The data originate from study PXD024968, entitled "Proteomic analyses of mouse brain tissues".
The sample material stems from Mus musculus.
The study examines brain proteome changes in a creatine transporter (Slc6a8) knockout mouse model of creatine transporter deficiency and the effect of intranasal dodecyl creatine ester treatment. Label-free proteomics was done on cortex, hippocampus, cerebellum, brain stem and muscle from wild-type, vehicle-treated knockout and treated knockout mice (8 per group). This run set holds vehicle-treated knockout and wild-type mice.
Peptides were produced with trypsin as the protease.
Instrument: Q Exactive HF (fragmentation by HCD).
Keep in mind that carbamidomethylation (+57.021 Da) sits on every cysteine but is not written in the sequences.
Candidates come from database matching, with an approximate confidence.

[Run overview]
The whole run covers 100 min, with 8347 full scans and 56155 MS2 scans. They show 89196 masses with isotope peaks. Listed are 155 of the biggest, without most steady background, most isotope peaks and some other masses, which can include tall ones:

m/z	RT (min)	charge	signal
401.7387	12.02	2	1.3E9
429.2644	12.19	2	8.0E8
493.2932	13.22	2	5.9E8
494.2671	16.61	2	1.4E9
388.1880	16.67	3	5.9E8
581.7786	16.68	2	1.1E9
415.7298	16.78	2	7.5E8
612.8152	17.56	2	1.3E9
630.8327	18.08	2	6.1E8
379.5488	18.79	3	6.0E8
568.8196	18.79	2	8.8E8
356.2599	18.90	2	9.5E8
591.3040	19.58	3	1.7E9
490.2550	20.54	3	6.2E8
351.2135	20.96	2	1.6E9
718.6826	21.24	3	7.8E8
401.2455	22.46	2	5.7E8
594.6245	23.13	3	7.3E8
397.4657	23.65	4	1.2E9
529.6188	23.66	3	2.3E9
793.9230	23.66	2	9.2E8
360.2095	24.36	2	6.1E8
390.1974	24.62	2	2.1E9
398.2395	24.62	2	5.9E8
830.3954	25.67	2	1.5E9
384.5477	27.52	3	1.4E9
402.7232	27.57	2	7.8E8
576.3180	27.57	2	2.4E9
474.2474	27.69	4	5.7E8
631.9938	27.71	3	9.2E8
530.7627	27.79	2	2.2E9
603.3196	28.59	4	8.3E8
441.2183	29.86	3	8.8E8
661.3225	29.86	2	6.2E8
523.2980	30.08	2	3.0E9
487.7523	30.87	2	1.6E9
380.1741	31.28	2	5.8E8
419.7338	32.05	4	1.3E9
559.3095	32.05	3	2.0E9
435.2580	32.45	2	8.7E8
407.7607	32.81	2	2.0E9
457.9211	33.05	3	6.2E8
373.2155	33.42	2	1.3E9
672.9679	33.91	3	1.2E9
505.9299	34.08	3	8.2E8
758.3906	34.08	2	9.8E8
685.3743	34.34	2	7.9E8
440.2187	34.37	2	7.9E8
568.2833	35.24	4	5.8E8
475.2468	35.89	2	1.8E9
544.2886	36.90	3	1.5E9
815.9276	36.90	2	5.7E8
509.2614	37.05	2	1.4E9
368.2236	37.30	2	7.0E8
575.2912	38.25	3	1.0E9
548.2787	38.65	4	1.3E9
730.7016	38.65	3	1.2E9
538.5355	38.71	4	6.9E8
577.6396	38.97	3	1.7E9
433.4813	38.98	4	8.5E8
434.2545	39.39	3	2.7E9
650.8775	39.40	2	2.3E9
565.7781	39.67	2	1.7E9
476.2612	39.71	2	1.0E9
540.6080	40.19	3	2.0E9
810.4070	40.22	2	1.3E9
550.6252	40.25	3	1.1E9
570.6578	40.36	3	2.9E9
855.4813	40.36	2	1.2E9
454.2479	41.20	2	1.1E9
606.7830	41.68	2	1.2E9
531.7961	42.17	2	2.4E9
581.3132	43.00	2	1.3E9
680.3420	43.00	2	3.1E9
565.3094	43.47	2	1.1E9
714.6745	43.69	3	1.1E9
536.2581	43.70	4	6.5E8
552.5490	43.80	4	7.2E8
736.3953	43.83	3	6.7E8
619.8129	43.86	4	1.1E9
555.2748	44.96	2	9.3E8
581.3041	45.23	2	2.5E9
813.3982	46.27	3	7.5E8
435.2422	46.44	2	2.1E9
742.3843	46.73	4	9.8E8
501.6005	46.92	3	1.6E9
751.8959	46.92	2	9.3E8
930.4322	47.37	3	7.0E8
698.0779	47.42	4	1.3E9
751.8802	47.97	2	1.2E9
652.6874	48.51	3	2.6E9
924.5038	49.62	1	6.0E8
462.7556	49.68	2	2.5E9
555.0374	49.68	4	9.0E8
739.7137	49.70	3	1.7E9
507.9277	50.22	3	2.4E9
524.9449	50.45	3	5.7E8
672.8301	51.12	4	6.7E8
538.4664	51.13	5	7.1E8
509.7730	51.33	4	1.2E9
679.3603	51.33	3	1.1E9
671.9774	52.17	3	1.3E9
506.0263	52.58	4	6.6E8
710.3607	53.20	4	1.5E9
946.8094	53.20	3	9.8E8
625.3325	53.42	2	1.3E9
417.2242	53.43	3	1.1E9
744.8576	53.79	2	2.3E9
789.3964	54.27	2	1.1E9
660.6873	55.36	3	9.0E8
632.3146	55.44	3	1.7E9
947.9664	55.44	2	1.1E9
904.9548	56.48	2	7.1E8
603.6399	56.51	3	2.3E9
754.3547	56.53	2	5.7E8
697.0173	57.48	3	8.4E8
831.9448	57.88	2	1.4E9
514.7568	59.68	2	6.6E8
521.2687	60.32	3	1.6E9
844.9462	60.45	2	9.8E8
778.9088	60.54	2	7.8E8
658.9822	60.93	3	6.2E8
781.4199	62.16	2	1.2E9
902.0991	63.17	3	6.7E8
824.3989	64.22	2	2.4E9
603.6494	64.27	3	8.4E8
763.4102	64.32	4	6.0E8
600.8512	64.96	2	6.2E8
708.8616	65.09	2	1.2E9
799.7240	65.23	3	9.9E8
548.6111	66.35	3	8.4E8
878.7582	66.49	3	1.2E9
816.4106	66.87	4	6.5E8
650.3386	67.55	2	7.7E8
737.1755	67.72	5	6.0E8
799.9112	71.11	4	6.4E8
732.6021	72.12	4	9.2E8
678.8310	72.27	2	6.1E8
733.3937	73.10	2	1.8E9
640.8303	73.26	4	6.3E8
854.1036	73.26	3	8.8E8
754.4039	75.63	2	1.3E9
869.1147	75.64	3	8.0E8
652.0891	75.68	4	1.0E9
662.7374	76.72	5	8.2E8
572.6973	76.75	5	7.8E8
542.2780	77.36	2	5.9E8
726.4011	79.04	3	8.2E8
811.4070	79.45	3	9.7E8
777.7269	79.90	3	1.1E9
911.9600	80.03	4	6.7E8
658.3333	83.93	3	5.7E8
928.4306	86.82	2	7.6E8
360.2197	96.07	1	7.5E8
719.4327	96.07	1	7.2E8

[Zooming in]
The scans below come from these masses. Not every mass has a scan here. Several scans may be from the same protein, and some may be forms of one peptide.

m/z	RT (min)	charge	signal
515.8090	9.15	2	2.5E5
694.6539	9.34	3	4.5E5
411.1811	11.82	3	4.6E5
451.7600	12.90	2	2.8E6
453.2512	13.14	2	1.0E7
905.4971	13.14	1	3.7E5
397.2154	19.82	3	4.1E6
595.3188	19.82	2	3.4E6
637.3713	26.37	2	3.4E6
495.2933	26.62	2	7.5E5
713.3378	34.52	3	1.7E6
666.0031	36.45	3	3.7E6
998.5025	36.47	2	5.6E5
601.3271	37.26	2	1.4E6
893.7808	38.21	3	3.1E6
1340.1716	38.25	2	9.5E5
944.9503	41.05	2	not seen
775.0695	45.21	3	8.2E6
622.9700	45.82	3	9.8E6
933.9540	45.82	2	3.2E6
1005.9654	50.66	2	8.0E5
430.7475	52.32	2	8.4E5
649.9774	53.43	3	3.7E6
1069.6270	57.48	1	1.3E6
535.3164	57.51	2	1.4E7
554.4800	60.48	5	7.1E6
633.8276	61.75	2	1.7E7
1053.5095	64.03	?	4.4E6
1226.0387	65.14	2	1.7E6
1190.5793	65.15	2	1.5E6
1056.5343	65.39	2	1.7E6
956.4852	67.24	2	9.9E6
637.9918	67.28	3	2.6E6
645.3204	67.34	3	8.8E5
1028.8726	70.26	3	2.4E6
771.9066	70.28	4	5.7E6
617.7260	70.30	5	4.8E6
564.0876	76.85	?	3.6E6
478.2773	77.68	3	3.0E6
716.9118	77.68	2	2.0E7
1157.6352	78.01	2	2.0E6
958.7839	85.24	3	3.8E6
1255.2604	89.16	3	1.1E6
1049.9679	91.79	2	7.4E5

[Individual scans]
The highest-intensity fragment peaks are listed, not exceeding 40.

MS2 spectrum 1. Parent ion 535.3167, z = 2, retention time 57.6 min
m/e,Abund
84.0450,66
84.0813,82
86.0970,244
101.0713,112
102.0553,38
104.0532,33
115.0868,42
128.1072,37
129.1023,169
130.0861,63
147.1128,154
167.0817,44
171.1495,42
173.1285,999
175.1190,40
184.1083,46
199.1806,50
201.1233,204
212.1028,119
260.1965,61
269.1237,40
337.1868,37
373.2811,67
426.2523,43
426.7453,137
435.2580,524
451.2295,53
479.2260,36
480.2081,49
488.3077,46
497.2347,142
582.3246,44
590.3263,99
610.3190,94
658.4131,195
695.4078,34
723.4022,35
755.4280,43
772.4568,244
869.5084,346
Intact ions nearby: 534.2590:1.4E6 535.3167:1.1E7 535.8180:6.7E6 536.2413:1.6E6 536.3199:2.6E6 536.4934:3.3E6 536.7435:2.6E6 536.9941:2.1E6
Fragment matches:
y1 +K: 147.1128
y2 +L: 260.1965
y3 +I: 373.2811
y4 +D: 488.3077
y6 +GL: 658.4131
y7 +N: 772.4568
y8 +P: 869.5084
y8^2+: 435.2580
b2 +TV: 201.1233
b6: 582.3246
y1-18: 129.1023
y1-17: 130.0861
y7-17: 755.4280
y8-18^2+: 426.2523
y8-17^2+: 426.7453
b5-18: 451.2295
a2: 173.1285
PN-28 internal: 184.1083
PN internal: 212.1028
PNG internal: 269.1237
PNGLD internal: 497.2347
PNGLDI internal: 610.3190
imm(K-17): 84.0813
imm(L/I): 86.0970
Peptide call: TVPNGLDILK [0.99]

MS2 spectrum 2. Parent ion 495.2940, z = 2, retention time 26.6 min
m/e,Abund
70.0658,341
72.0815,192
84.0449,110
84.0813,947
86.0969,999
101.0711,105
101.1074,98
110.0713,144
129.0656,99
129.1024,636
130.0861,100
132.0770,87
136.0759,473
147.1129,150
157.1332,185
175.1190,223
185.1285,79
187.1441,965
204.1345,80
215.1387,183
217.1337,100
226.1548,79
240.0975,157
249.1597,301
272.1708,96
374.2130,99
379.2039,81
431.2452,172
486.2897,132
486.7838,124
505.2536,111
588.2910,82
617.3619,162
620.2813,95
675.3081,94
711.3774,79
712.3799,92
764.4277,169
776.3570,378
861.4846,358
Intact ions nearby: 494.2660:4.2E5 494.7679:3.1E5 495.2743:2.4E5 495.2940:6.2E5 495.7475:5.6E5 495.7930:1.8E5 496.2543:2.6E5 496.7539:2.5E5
Fragment matches:
y1 +R: 175.1190
y5: 617.3619
y6 +F: 764.4277
y7 +P: 861.4846
y7^2+: 431.2452
b2 +KP: 226.1548
a1: 101.1074
precursor-18^2+: 486.2897
precursor-17^2+: 486.7838
imm(P): 70.0658
imm(V): 72.0815
imm(E-18): 84.0449
imm(K-17): 84.0813
imm(L/I): 86.0969
Peptide call: KPFTEVIR [0.99]

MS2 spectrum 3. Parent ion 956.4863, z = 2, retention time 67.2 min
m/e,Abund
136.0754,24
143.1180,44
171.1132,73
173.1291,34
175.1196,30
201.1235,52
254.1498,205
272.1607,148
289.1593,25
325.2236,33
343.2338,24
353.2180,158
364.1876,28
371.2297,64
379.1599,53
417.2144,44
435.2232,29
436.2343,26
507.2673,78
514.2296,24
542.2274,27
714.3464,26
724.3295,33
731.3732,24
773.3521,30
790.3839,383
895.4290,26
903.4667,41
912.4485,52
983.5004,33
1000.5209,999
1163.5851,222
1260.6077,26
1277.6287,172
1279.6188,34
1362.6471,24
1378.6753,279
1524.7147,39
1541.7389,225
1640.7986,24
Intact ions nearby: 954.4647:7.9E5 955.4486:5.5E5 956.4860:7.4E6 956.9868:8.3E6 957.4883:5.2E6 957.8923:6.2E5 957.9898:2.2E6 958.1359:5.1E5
Fragment matches:
y1 +R: 175.1196
y2 +N: 289.1593
y3 +F: 436.2343
y4 +A: 507.2673
y7 +PGE: 790.3839
y8 +L: 903.4667
y9 +P: 1000.5209
y10 +Y: 1163.5851
y11 +N: 1277.6287
y12 +T: 1378.6753
y13 +Y: 1541.7389
y14 +V: 1640.7986
b2 +AV: 171.1132
b3 +T: 272.1607
b4 +V: 371.2297
b8: 912.4485
y7-17: 773.3521
y9-17: 983.5004
y11-17: 1260.6077
y13-17: 1524.7147
b3-18: 254.1498
b4-18: 353.2180
b7-18: 731.3732
a2: 143.1180
a4: 343.2338
VT-28 internal: 173.1291
VT internal: 201.1235
TVY internal: 364.1876
YTN internal: 379.1599
YTNY internal: 542.2274
imm(Y): 136.0754
Peptide call: AVTVYTNYPLPGEAFNR [0.99]

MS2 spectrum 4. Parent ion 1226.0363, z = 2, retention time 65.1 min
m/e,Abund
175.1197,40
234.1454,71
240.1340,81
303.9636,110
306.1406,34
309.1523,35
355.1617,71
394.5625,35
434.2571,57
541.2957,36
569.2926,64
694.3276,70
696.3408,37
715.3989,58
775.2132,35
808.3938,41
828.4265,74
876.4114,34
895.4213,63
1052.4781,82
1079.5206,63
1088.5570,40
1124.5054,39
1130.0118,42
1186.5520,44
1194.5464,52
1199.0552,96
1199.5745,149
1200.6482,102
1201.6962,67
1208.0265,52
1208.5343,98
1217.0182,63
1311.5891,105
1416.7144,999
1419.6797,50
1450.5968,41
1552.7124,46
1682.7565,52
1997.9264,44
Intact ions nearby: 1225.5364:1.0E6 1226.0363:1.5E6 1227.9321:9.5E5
Fragment matches: no ion series assigned
Peptide call: no peptide assigned

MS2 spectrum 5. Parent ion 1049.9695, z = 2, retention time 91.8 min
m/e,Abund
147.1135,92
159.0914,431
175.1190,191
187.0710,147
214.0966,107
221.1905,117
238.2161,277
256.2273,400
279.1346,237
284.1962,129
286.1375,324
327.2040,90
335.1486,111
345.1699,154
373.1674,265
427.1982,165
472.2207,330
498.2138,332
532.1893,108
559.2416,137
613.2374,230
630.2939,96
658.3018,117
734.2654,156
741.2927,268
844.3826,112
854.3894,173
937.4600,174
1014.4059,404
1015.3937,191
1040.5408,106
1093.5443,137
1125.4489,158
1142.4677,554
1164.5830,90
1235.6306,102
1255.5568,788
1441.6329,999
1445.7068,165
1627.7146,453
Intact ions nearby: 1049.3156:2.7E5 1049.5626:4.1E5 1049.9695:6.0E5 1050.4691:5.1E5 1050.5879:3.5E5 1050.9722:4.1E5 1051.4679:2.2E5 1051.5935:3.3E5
Fragment matches:
y1 +R: 175.1190
y2 +C: 335.1486
y3 +Y: 498.2138
y4 +D: 613.2374
y5 +Q: 741.2927
y6 +I: 854.3894
y7 +C: 1014.4059
y8 +Q: 1142.4677
y9 +L: 1255.5568
y10 +W: 1441.6329
y11 +W: 1627.7146
b2 +DA: 187.0710
b3 +V: 286.1375
b4 +W: 472.2207
b5 +W: 658.3018
b6 +W: 844.3826
y8-17: 1125.4489
WW-28 internal: 345.1699
WW internal: 373.1674
WWW internal: 559.2416
imm(W): 159.0914
Peptide call: DAVWWWLQCIQDYCR [0.99]

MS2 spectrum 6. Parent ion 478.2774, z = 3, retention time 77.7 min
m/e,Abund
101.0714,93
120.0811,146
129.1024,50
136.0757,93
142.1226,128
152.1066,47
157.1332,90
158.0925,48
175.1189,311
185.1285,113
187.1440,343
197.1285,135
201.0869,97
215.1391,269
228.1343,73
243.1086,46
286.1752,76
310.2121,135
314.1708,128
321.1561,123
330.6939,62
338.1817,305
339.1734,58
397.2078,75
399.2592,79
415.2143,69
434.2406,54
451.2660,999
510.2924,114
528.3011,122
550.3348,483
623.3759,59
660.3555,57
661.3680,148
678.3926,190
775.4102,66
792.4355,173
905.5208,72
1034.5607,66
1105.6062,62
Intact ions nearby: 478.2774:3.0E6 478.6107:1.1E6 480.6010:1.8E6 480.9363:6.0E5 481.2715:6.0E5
Fragment matches:
y1 +R: 175.1189
y2 +Y: 338.1817
y3 +L: 451.2660
y4 +V: 550.3348
y5 +Q: 678.3926
y6 +N: 792.4355
y7 +L: 905.5208
y8 +E: 1034.5607
y9 +A: 1105.6062
b2 +LT: 215.1391
b4 +LA: 399.2592
b5 +E: 528.3011
y1-17: 158.0925
y2-17: 321.1561
y3-17: 434.2406
y5-17: 661.3680
y6-17: 775.4102
b2-18: 197.1285
b3-18: 310.2121
b5-18: 510.2924
b6-18: 623.3759
a2: 187.1440
LA-28 internal: 157.1332
LA internal: 185.1285
AE internal: 201.0869
LN internal: 228.1343
NQ internal: 243.1086
TLA internal: 286.1752
LAE internal: 314.1708
imm(Q): 101.0714
imm(Y): 136.0757
Peptide call: LTLAELNQVLYR [0.99]

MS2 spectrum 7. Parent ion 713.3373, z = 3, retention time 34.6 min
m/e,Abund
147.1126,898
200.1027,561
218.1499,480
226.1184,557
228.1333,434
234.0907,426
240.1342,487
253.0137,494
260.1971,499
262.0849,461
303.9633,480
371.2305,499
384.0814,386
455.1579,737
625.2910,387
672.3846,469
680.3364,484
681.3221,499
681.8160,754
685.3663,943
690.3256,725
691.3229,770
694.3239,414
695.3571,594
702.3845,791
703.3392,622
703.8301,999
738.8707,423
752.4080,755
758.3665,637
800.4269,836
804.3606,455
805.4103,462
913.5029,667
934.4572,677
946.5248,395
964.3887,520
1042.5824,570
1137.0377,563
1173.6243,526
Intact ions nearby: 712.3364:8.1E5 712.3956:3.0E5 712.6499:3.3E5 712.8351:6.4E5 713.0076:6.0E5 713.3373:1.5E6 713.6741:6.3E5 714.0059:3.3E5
Fragment matches:
y1 +K: 147.1126
y6: 800.4269
y7 +L: 913.5029
y9 +PY: 1173.6243
b7: 804.3606
b8 +C: 964.3887
Peptide call: YGNKPEDCPYLWAHMKK via the M+1 peak [0.80]

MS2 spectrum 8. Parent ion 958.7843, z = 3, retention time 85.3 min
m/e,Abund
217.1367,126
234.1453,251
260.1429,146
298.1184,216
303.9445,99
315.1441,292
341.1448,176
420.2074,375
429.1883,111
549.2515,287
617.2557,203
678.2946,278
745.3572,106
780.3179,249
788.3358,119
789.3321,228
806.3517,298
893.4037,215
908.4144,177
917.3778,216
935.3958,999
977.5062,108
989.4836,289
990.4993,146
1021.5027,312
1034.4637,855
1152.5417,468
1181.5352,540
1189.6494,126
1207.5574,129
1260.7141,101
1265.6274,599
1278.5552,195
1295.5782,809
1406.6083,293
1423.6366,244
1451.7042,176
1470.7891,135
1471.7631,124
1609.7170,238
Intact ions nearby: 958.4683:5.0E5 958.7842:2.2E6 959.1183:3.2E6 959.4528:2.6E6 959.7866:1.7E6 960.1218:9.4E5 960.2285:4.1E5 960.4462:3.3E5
Fragment matches:
y2 +SK: 234.1453
y4 +GE: 420.2074
y5 +E: 549.2515
y6 +E: 678.2946
y7 +Q: 806.3517
y8 +E: 935.3958
y9 +V: 1034.4637
y10 +F: 1181.5352
y11 +N: 1295.5782
y12 +Q: 1423.6366
y13 +W: 1609.7170
b8: 989.4836
b9 +Y: 1152.5417
b10 +I: 1265.6274
b11 +W: 1451.7042
y7-18: 788.3358
y7-17: 789.3321
y8-18: 917.3778
y11-17: 1278.5552
y12-17: 1406.6083
a2: 217.1367
MK internal: 260.1429
WQ internal: 315.1441
PQD internal: 341.1448
WQN internal: 429.1883
PQDFE internal: 617.2557
PQDFEY internal: 780.3179
Peptide call: IMKPQDFEYIWQNFVEQEEGESK [0.99]

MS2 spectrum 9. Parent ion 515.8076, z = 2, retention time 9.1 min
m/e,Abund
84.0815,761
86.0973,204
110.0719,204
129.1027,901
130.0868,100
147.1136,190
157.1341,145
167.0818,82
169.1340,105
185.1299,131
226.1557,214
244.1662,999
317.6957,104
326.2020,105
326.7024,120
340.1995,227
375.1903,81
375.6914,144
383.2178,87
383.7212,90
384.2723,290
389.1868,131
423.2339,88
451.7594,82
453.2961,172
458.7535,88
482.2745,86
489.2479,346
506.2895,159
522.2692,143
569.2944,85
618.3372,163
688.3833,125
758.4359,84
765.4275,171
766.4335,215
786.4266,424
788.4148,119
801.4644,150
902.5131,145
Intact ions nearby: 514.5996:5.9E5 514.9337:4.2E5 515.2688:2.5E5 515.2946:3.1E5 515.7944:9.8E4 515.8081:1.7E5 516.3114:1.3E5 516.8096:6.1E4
Fragment matches:
y1 +K: 147.1136
y4 +PNM: 489.2479
y6 +AK: 688.3833
y7 +L: 801.4644
y8 +T: 902.5131
y8^2+: 451.7594
y1-18: 129.1027
y1-17: 130.0868
imm(K-17): 84.0815
imm(L/I): 86.0973
Peptide call: KTLAKPNMK [0.99]

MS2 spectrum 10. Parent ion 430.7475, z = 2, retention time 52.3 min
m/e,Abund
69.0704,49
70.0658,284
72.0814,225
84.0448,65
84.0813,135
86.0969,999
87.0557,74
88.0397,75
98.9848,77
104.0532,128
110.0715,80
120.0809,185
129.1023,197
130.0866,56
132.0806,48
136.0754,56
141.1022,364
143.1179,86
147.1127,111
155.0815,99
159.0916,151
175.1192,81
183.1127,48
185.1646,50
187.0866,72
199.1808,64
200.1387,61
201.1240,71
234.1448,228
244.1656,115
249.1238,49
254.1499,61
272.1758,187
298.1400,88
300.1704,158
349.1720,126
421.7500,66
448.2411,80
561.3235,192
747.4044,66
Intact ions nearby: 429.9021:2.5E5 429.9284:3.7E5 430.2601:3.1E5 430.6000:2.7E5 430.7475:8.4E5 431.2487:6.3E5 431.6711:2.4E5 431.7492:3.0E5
Fragment matches:
y1 +K: 147.1127
y2 +S: 234.1448
y3 +D: 349.1720
y4 +V: 448.2411
y5 +L: 561.3235
y6 +W: 747.4044
b2 +IW: 300.1704
y1-18: 129.1023
y1-17: 130.0866
a2: 272.1758
imm(V): 72.0814
imm(K-17): 84.0813
imm(L/I): 86.0969
imm(D): 88.0397
imm(W): 159.0916
Peptide call: IWLVDSK [0.99]

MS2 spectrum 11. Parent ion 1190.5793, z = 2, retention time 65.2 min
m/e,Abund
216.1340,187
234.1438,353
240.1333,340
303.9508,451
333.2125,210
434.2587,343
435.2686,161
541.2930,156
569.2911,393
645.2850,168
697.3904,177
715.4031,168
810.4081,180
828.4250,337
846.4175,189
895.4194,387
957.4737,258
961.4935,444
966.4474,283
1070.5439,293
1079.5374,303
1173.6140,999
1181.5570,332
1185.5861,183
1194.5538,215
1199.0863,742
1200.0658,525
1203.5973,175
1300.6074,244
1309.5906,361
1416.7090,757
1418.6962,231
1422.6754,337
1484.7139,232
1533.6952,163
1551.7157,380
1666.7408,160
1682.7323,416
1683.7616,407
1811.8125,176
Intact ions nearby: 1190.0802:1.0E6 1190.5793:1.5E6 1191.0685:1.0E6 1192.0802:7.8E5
Fragment matches:
y11: 1309.5906
y12 +L: 1422.6754
y13 +E: 1551.7157
b7: 828.4250
b8 +E: 957.4737
b9 +L: 1070.5439
y13-18: 1533.6952
b7-18: 810.4081
precursor-17^2+: 1181.5570
Peptide call: LITHFESELHFSSPCFANSR via the M+1 peak [0.25]; CHPVNAAAQPEKEGTVEQRMK [0.10]
More than one sequence is compatible with the scan.

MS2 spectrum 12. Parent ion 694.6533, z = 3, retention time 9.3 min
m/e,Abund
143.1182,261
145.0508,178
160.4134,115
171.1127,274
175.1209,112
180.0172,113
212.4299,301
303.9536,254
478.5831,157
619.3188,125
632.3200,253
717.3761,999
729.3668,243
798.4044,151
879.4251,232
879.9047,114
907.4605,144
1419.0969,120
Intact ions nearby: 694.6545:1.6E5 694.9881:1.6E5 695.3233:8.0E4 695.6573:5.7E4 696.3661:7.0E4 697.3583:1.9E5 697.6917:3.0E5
Fragment matches: no ion series assigned
Peptide call: none found

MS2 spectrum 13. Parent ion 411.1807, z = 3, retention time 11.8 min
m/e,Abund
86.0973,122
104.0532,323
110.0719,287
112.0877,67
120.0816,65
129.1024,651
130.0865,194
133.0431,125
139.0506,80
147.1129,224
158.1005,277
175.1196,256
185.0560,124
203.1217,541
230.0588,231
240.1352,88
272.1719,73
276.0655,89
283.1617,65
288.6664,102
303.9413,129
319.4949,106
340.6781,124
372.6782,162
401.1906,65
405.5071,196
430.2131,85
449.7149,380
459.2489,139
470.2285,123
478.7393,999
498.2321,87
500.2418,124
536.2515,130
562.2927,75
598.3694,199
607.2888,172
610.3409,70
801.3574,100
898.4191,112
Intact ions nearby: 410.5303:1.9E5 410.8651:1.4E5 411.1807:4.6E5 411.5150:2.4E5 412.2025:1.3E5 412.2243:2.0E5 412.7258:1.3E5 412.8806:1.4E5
Fragment matches:
y1 +R: 175.1196
y3 +HF: 459.2489
y6^2+ +ERD: 430.2131
y7^2+ +P: 478.7393
y7^3+: 319.4949
y8^2+ +D: 536.2515
b2 +CD: 276.0655
y7-17^2+: 470.2285
a1: 133.0431
precursor-17^3+: 405.5071
DPER internal: 498.2321
imm(H): 110.0719
imm(R-17): 112.0877
imm(F): 120.0816
Peptide call: CDPERDHFR [0.99]

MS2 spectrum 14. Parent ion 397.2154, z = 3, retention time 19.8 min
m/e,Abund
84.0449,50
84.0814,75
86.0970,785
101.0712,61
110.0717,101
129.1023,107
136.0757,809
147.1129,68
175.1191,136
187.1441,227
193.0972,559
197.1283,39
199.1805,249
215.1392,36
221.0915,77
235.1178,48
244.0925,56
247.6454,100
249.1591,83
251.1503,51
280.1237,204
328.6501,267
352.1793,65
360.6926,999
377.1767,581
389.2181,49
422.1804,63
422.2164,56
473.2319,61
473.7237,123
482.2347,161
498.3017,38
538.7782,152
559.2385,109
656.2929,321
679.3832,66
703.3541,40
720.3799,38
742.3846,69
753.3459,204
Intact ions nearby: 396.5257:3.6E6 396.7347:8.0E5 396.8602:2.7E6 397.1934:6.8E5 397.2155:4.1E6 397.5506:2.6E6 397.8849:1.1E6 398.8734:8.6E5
Fragment matches:
y1 +R: 175.1191
y3^2+ +YR: 247.6454
y5 +PE: 720.3799
y5^2+: 360.6926
y7^2+ +QD: 482.2347
y8^2+ +I: 538.7782
y5-17: 703.3541
y5-17^2+: 352.1793
y7-18^2+: 473.2319
y7-17^2+: 473.7237
a2: 199.1805
QD internal: 244.0925
imm(E-18): 84.0449
imm(L/I): 86.0970
imm(Q): 101.0712
imm(Y): 136.0757
Peptide call: IIQDPEYRR [0.99]
Apparently also in the isolation window: GYTLPPHCSR, charge 3, m/z 396.53; its peaks: b2 221.0915, y3 422.1804, y4 559.2385, y5 656.2929, y6 753.3459

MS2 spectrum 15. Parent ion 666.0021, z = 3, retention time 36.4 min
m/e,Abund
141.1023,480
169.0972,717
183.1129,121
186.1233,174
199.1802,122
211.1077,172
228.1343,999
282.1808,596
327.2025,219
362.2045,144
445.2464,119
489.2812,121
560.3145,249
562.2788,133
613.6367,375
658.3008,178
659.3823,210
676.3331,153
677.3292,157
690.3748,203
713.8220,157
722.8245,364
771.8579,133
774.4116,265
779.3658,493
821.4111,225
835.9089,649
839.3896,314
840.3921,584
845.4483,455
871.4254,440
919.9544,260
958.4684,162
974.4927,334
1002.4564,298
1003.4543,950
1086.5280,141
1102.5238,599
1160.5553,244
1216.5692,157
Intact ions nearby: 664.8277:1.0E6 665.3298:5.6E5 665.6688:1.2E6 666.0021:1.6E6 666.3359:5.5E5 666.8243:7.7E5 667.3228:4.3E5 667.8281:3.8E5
Fragment matches:
y5: 690.3748
y6 +M: 821.4111
y7 +H: 958.4684
y8 +Q: 1086.5280
y10^2+ +ND: 658.3008
y11^2+ +E: 722.8245
y12^2+ +I: 779.3658
y13^2+ +L: 835.9089
y14^2+ +A: 871.4254
y15^2+ +P: 919.9544
y15^3+: 613.6367
y11-18^2+: 713.8220
PAL internal: 282.1808
Peptide call: GVPALIENDQHMNCIRK via the M+1 peak [0.99]

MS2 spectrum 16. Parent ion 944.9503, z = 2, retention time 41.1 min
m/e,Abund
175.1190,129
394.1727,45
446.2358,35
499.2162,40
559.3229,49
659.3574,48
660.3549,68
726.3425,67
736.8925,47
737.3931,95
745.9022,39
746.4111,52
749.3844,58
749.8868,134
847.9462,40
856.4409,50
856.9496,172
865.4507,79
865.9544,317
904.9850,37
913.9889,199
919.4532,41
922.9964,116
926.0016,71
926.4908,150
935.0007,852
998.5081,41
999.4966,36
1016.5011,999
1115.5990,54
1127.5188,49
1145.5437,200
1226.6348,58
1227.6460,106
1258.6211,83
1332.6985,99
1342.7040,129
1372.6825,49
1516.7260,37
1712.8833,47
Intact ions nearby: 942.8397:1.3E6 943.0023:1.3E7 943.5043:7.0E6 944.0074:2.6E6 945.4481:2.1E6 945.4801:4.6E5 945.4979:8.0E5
Fragment matches:
y1 +R: 175.1190
y4 +SSP: 446.2358
y5 +L: 559.3229
y9: 919.4532
y10 +P: 1016.5011
y11 +E: 1145.5437
y12 +L: 1258.6211
y13 +N: 1372.6825
y15 +GS: 1516.7260
b6-18: 499.2162
b8-18: 726.3425
Peptide call: EVGSGSNLEPGTSDLSSPR [0.99]

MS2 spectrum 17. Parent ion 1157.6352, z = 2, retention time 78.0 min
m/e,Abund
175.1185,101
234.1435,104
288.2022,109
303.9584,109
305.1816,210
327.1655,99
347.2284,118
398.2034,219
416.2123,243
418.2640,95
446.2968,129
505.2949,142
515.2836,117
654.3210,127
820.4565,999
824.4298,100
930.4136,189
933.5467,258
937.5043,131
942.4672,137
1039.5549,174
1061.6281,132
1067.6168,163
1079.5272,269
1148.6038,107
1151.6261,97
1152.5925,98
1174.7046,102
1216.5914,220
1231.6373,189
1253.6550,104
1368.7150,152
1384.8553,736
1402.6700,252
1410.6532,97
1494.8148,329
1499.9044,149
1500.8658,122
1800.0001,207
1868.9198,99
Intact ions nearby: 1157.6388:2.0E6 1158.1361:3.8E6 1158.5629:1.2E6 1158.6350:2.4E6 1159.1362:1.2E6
Fragment matches:
y2 +SK: 234.1435
y3 +A: 305.1816
y4 +I: 418.2640
y5 +S: 505.2949
y8 +PFA: 820.4565
y9 +I: 933.5467
y10 +K: 1061.6281
y11 +L: 1174.7046
y13 +PI: 1384.8553
y14 +D: 1499.9044
y17 +DNA: 1800.0001
b5: 416.2123
b6 +V: 515.2836
b10: 930.4136
b13 +PIL: 1253.6550
b15 +KI: 1494.8148
b4-18: 327.1655
b5-18: 398.2034
Peptide call: SGSLAVDNADPILKIPFASIASK [0.99]

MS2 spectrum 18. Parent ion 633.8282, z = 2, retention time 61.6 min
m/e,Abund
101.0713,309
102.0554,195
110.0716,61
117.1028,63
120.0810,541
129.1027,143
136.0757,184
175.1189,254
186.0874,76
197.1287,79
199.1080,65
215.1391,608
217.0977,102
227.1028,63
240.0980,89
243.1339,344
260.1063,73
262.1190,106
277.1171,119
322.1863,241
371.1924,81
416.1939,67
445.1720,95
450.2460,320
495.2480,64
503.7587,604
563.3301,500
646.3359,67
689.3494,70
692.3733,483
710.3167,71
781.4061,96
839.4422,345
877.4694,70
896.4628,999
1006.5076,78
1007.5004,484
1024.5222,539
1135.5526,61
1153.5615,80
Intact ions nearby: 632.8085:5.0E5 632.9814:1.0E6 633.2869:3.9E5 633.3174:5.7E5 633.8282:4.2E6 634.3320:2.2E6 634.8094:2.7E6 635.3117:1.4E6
Fragment matches:
y1 +R: 175.1189
y2 +F: 322.1863
y3 +Q: 450.2460
y4 +L: 563.3301
y5 +E: 692.3733
y6 +F: 839.4422
y7 +G: 896.4628
y8 +Q: 1024.5222
y9 +E: 1153.5615
b2 +LE: 243.1339
b3 +Q: 371.1924
y8-18: 1006.5076
y8-17: 1007.5004
y8-18^2+: 503.7587
y9-18: 1135.5526
a2: 215.1391
QG internal: 186.0874
FE internal: 277.1171
imm(Q): 101.0713
imm(E): 102.0554
imm(F): 120.0810
Peptide call: LEQGFELQFR [0.99]

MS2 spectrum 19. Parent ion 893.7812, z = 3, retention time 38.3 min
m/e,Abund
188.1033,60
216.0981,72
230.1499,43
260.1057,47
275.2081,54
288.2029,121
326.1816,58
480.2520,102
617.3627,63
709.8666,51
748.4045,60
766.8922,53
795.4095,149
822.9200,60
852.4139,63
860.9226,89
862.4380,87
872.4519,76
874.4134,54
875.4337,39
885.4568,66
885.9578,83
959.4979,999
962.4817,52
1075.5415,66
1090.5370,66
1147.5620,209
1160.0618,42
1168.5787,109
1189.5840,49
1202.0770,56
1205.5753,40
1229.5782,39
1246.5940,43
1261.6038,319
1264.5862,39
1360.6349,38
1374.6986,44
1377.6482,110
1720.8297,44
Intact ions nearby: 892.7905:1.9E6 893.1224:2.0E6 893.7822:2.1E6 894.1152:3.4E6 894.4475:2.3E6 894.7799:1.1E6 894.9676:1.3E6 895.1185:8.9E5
Fragment matches:
y2 +LR: 288.2029
y5 +TVE: 617.3627
y6 +M: 748.4045
y7 +N: 862.4380
y8 +P: 959.4979
y8^2+: 480.2520
y9 +M: 1090.5370
y10 +G: 1147.5620
y11 +N: 1261.6038
y12 +I: 1374.6986
y20^2+: 1168.5787
b2 +NT: 216.0981
b12^2+: 709.8666
b13^2+ +N: 766.8922
b14^2+ +G: 795.4095
b15 +M: 1720.8297
b15^2+: 860.9226
y20-17^2+: 1160.0618
b3-18: 326.1816
b15-17^2+: 852.4139
a2: 188.1033
TK internal: 230.1499
Peptide call: NTKPYKKDENSINGMPNMTVELR [0.99]

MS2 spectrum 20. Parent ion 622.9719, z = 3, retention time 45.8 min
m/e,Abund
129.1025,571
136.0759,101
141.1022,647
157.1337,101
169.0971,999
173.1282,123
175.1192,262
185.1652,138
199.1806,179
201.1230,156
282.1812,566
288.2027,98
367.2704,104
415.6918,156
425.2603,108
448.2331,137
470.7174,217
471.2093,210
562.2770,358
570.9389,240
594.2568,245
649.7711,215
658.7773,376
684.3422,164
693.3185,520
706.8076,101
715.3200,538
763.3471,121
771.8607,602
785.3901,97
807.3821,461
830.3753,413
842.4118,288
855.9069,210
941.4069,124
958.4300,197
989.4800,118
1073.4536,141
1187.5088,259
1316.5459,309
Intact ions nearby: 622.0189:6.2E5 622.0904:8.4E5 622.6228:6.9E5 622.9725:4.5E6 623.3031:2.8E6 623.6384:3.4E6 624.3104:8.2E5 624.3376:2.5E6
Fragment matches:
y1 +R: 175.1192
y2 +I: 288.2027
y3 +C: 448.2331
y4 +N: 562.2770
y5 +M: 693.3185
y6 +H: 830.3753
y6^2+: 415.6918
y7 +Q: 958.4300
y8 +D: 1073.4536
y9 +N: 1187.5088
y9^2+: 594.2568
y10 +E: 1316.5459
y10^2+: 658.7773
y11^2+ +I: 715.3200
y12^2+ +L: 771.8607
y13^2+ +A: 807.3821
y14^2+ +P: 855.9069
y14^3+: 570.9389
y7-17: 941.4069
y7-17^2+: 471.2093
y10-18^2+: 649.7711
y11-17^2+: 706.8076
y12-17^2+: 763.3471
a2: 129.1025
PA-28 internal: 141.1022
PA internal: 169.0971
PAL internal: 282.1812
Peptide call: GVPALIENDQHMNCIR [0.99]
Apparently also in the isolation window: LSLCGEESFGTGSDHIR, charge 3, m/z 622.29; its peaks: b2 201.1230, y3 425.2603, y6 684.3422, y7 785.3901, y8 842.4118, y9 989.4800

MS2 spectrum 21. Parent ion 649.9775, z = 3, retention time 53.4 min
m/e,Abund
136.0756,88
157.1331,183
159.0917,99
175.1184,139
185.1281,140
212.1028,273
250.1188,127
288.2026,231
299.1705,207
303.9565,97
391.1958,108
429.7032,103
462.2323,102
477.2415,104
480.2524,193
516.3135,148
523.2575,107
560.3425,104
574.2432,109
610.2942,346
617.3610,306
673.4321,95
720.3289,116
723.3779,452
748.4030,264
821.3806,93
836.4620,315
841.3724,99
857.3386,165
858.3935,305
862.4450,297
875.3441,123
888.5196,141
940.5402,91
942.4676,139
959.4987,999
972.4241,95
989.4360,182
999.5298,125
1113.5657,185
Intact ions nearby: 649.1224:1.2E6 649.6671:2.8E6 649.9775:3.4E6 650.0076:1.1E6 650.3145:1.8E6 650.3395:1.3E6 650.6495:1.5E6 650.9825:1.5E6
Relative to scan 19, this peptide measures about 731.41 Da lighter. The peaks in common include that scan's y2, y5, y6, y7, y8 and y8^2+. Moved by the same mass, divided by the ion's charge: scan 19's b14^2+ to 429.7032 (b8^2+ here), b15 to 989.4360 (b9 here).
Fragment matches:
y1 +R: 175.1184
y2 +L: 288.2026
y4 +VE: 516.3135
y5 +T: 617.3610
y6 +M: 748.4030
y7 +N: 862.4450
y8 +P: 959.4987
y8^2+: 480.2524
b5: 574.2432
b8 +ING: 858.3935
b8^2+: 429.7032
b9 +M: 989.4360
y8-17: 942.4676
b8-17: 841.3724
PN internal: 212.1028
Peptide call: KDENSINGMPNMTVELR [0.99]

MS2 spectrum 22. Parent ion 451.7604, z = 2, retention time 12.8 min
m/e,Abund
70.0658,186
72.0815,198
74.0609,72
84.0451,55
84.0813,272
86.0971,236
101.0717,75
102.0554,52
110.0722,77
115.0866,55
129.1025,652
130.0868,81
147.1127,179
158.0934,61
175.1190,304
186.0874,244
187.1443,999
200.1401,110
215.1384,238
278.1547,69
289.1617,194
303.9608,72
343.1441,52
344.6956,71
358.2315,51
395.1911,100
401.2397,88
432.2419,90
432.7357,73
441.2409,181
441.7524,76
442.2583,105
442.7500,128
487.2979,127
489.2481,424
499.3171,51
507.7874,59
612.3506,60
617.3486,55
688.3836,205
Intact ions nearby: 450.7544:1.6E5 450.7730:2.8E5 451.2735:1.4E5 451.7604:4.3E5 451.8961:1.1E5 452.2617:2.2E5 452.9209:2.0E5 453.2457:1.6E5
Compared with scan 9, the neutral mass is about 128.09 Da lighter. Recurring here: that scan's y1, y4 and y6.
Fragment matches:
y1 +K: 147.1127
y2 +M: 278.1547
y4 +PN: 489.2481
y5 +K: 617.3486
y6 +A: 688.3836
y6^2+: 344.6956
y7^2+ +L: 401.2397
b2 +TL: 215.1384
y1-18: 129.1025
y1-17: 130.0868
a1: 74.0609
a2: 187.1443
precursor-18^2+: 442.7500
AK internal: 200.1401
PNM internal: 343.1441
imm(P): 70.0658
imm(K-17): 84.0813
imm(L/I): 86.0971
Peptide call: TLAKPNMK [0.99]

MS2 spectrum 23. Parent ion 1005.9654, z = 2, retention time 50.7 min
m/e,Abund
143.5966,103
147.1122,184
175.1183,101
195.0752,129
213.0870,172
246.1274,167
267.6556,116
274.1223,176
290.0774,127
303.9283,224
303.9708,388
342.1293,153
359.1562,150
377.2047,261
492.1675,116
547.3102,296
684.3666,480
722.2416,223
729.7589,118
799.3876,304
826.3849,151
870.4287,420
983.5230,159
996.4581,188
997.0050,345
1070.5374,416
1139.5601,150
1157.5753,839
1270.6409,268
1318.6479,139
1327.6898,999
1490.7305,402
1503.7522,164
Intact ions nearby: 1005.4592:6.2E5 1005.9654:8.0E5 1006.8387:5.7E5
Fragment matches:
y1 +K: 147.1122
y3 +TE: 377.2047
y5 +GI: 547.3102
y6 +H: 684.3666
y7 +D: 799.3876
y8 +A: 870.4287
y9 +L: 983.5230
y10 +S: 1070.5374
y11 +S: 1157.5753
y12 +L: 1270.6409
y13 +G: 1327.6898
y14 +Y: 1490.7305
y11-18: 1139.5601
b2-18: 213.0870
b3-18: 342.1293
b6-18: 722.2416
precursor-18^2+: 996.4581
EC internal: 290.0774
Peptide call: ETECYGLSSLADHGITEK via the M+1 peak [0.99]

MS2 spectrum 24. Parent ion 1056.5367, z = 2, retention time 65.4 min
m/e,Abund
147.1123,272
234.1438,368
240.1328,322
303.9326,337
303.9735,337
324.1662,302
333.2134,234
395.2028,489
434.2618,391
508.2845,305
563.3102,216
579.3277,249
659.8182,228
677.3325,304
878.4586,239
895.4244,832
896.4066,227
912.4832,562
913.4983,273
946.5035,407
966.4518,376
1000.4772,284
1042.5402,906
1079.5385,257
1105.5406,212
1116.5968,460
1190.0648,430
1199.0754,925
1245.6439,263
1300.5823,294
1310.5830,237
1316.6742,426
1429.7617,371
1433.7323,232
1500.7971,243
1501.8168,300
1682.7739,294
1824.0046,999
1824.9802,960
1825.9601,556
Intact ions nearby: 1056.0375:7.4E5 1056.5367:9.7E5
Fragment matches: no ion series assigned
Peptide call: not identified

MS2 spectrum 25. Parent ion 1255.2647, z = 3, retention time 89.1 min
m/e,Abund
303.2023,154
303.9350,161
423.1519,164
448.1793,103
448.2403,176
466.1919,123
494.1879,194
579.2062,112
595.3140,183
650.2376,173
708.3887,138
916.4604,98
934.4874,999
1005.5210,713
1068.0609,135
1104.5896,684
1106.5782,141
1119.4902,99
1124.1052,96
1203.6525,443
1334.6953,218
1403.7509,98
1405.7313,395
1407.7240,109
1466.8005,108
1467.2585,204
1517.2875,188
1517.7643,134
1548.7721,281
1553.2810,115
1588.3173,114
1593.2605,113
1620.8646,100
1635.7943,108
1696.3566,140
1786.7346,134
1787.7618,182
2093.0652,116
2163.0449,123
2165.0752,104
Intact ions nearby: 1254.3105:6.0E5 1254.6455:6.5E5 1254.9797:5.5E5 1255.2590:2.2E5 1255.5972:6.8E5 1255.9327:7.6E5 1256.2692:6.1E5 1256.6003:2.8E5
Fragment matches:
y4: 448.2403
y5 +F: 595.3140
y6 +L: 708.3887
y8 +PE: 934.4874
y9 +A: 1005.5210
y10 +V: 1104.5896
y11 +V: 1203.6525
y12 +M: 1334.6953
y13 +A: 1405.7313
y20^2+: 1124.1052
y26^2+: 1548.7721
y28^2+ +SS: 1635.7943
b4: 423.1519
b5 +A: 494.1879
b15: 1786.7346
y8-18: 916.4604
b7-18: 650.2376
a5: 466.1919
Peptide call: DSYGASSPWCDYQLRPNFTIAMVVAPELFTAEK [0.90]

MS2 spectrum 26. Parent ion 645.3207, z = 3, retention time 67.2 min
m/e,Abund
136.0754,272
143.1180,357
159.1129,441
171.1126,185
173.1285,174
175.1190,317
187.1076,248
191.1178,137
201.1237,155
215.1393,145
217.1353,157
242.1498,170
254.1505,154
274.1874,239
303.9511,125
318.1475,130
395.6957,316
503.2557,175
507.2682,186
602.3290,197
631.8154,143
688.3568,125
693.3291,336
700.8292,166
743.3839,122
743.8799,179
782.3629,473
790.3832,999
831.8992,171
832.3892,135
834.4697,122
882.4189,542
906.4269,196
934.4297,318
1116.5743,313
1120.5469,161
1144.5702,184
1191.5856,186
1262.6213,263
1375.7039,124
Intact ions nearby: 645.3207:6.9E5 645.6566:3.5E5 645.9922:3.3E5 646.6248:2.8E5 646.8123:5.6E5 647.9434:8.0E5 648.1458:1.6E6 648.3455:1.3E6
Fragment matches: no ion series assigned
Peptide call: unidentified

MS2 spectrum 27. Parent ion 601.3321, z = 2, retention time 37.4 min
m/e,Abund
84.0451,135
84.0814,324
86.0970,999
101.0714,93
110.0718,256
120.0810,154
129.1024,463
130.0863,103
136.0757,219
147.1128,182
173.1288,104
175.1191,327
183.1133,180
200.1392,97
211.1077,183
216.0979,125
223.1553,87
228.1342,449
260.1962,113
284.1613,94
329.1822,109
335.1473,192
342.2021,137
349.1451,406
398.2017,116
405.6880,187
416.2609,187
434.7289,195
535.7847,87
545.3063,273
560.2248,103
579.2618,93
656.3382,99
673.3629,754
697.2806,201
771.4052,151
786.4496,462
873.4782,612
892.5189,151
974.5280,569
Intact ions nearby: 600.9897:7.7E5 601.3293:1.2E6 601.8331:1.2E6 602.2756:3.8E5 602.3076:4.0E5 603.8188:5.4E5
Fragment matches:
y1 +R: 175.1191
y3 +QL: 416.2609
y4 +E: 545.3063
y5 +Q: 673.3629
y6 +I: 786.4496
y7 +S: 873.4782
y8 +T: 974.5280
b2 +LN: 228.1342
b3 +T: 329.1822
y5-17: 656.3382
y9-18^2+: 535.7847
b2-17: 211.1077
b4-18: 398.2017
a2: 200.1392
NT internal: 216.0979
imm(E-18): 84.0451
imm(L/I): 86.0970
imm(Q): 101.0714
Peptide call: LNTSIQEQLR [0.99]

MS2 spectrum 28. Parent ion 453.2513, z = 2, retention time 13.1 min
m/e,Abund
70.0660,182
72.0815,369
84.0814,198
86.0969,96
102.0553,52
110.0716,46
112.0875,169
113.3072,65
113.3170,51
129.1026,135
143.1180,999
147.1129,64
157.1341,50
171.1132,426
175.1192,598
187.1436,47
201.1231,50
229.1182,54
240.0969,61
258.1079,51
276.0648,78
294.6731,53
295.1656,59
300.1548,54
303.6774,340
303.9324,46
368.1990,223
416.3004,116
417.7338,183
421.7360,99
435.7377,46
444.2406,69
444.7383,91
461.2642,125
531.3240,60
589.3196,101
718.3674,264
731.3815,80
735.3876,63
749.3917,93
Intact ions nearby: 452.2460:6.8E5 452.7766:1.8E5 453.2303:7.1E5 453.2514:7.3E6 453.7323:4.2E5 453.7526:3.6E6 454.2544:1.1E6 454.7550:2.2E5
Fragment matches:
y1 +R: 175.1192
y4^2+ +QFR: 303.6774
y5 +E: 735.3876
y5^2+: 368.1990
y6^2+ +V: 417.7338
b2 +AV: 171.1132
b3 +E: 300.1548
b6 +QFR: 731.3815
y3-17: 461.2642
y4-17: 589.3196
y4-17^2+: 295.1656
y5-17: 718.3674
a2: 143.1180
precursor-17^2+: 444.7383
VE-28 internal: 201.1231
VE internal: 229.1182
EQ-18 internal: 240.0969
EQ internal: 258.1079
imm(V): 72.0815
imm(E): 102.0553
imm(R-17): 112.0875
Peptide call: AVEQFRR [0.98]

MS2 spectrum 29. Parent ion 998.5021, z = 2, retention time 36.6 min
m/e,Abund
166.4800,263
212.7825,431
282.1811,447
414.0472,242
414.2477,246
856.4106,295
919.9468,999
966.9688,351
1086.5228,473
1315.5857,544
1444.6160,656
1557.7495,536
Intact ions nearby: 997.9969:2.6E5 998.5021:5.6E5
Fragment matches:
y8: 1086.5228
y10 +ND: 1315.5857
y11 +E: 1444.6160
y15^2+: 919.9468
PAL internal: 282.1811
Peptide call: GVPALIENDQHMNCIRK via the M+1 peak [0.90]

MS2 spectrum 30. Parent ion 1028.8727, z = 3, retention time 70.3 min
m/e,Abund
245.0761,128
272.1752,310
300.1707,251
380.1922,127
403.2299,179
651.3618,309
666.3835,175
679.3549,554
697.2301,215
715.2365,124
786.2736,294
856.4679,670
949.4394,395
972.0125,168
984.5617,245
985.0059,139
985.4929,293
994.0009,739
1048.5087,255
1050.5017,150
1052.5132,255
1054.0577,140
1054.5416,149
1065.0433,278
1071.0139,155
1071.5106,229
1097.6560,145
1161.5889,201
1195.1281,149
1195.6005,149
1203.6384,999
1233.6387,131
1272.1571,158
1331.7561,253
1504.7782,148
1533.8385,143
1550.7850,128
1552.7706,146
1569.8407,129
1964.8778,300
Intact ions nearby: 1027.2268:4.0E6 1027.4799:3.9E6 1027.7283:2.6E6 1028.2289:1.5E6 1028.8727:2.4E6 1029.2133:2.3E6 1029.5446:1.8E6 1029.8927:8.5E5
Fragment matches:
y3 +LDR: 403.2299
y7: 856.4679
y8 +K: 984.5617
y9 +L: 1097.6560
y11 +PH: 1331.7561
y11^2+: 666.3835
y21^2+: 1203.6384
y22^2+ +H: 1272.1571
b2 +WI: 300.1707
b5 +LEH: 679.3549
b13: 1552.7706
y21-17^2+: 1195.1281
a2: 272.1752
a5: 651.3618
LEH internal: 380.1922
Peptide call: WILEHPESAYNLVNSPHLKPAWVLDR [0.90]

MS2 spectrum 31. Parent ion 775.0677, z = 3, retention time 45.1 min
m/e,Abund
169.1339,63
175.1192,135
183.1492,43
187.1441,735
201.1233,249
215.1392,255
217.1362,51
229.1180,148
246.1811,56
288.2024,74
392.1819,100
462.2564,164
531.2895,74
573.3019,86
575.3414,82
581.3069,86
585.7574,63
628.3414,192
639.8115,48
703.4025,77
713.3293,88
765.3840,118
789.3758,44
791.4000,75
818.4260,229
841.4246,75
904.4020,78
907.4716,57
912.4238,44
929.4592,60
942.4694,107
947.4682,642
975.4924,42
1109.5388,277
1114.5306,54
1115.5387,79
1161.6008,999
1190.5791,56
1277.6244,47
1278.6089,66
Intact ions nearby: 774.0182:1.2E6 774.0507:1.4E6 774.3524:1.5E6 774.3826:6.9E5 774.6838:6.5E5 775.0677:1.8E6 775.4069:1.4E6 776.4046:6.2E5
Fragment matches: no ion series assigned
Peptide call: unidentified

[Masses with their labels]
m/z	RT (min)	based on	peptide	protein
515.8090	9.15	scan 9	KTLAKPNMK	Hadhb
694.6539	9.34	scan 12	no label	-
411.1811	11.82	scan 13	CDPERDHFR	Unc45b
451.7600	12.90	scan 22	TLAKPNMK	Hadhb
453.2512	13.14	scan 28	AVEQFRR	Agl
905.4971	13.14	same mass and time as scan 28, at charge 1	AVEQFRR	Agl
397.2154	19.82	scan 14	IIQDPEYRR	Agl
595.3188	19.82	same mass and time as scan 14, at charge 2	IIQDPEYRR	Agl
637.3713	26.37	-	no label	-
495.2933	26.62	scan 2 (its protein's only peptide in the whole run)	KPFTEVIR	Gpt2 (or a close relative) (rests on one peptide)
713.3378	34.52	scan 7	YGNKPEDCPYLWAHMKK via the M+1 peak (uncertain)	Agl, if the peptide is right
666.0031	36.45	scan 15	GVPALIENDQHMNCIRK via the M+1 peak	Agl
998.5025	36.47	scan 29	GVPALIENDQHMNCIRK via the M+1 peak	Agl
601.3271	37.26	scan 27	LNTSIQEQLR	Unc45b
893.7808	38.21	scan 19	NTKPYKKDENSINGMPNMTVELR	Agl
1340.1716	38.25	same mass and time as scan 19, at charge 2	NTKPYKKDENSINGMPNMTVELR	Agl
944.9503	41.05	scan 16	EVGSGSNLEPGTSDLSSPR	Ppp1r3a
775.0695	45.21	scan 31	no label	-
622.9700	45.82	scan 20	GVPALIENDQHMNCIR	Agl
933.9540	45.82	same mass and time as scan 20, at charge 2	GVPALIENDQHMNCIR	Agl
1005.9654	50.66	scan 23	ETECYGLSSLADHGITEK via the M+1 peak	Ppp1r3a
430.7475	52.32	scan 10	IWLVDSK	Me1
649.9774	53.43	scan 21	KDENSINGMPNMTVELR	Agl
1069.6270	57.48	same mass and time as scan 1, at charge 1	TVPNGLDILK	Agl
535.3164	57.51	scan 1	TVPNGLDILK	Agl
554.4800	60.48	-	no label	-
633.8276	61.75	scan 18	LEQGFELQFR	Agl
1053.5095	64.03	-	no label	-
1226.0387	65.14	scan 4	no label	-
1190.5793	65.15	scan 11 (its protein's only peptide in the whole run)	LITHFESELHFSSPCFANSR via the M+1 peak (only a guess)	WD repeat-containing protein 87 (Q8CDS5), if the peptide is right (rests on one peptide)
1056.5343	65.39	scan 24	no label	-
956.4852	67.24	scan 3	AVTVYTNYPLPGEAFNR	Agl
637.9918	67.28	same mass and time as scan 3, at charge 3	AVTVYTNYPLPGEAFNR	Agl
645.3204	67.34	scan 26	no label	-
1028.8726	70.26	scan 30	WILEHPESAYNLVNSPHLKPAWVLDR	Agl
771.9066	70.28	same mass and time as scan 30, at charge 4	WILEHPESAYNLVNSPHLKPAWVLDR	Agl
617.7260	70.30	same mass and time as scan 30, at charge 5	WILEHPESAYNLVNSPHLKPAWVLDR	Agl
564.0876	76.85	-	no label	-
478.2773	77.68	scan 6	LTLAELNQVLYR	Agl
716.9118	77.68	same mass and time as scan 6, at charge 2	LTLAELNQVLYR	Agl
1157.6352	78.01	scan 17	SGSLAVDNADPILKIPFASIASK	Agl
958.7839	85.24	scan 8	IMKPQDFEYIWQNFVEQEEGESK	Apobec2
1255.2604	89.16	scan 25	DSYGASSPWCDYQLRPNFTIAMVVAPELFTAEK	Agl
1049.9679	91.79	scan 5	DAVWWWLQCIQDYCR	Agl

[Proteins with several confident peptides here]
- Scans 1, 3, 5, 6, 14, 15, 17, 18, 19, 20, 21, 25, 28, 29 and 30: 14 peptides of Glycogen debranching enzyme (Agl, F8VPN4). These scans cover residues 25-34, 43-59, 227-252, 270-286, 309-315, 335-343, 785-807, 876-910, 1152-1176 and 1364-1396 of its 1532 residues. Scan 7 may belong here too.
- Scans 9 and 22: 2 peptides of Trifunctional enzyme subunit beta, mitochondrial (Hadhb, Q99JY0). These scans cover residues 45-53 of its 475 residues.
- Scans 13 and 27: 2 peptides of Protein unc-45 homolog B (Unc45b, Q8CGY6). These scans cover residues 120-129 and 368-376 of its 931 residues.
- Scans 16 and 23: 2 peptides of Protein phosphatase 1 regulatory subunit 3A (Ppp1r3a, Q99MR9). These scans cover residues 578-596 and 684-701 of its 1089 residues.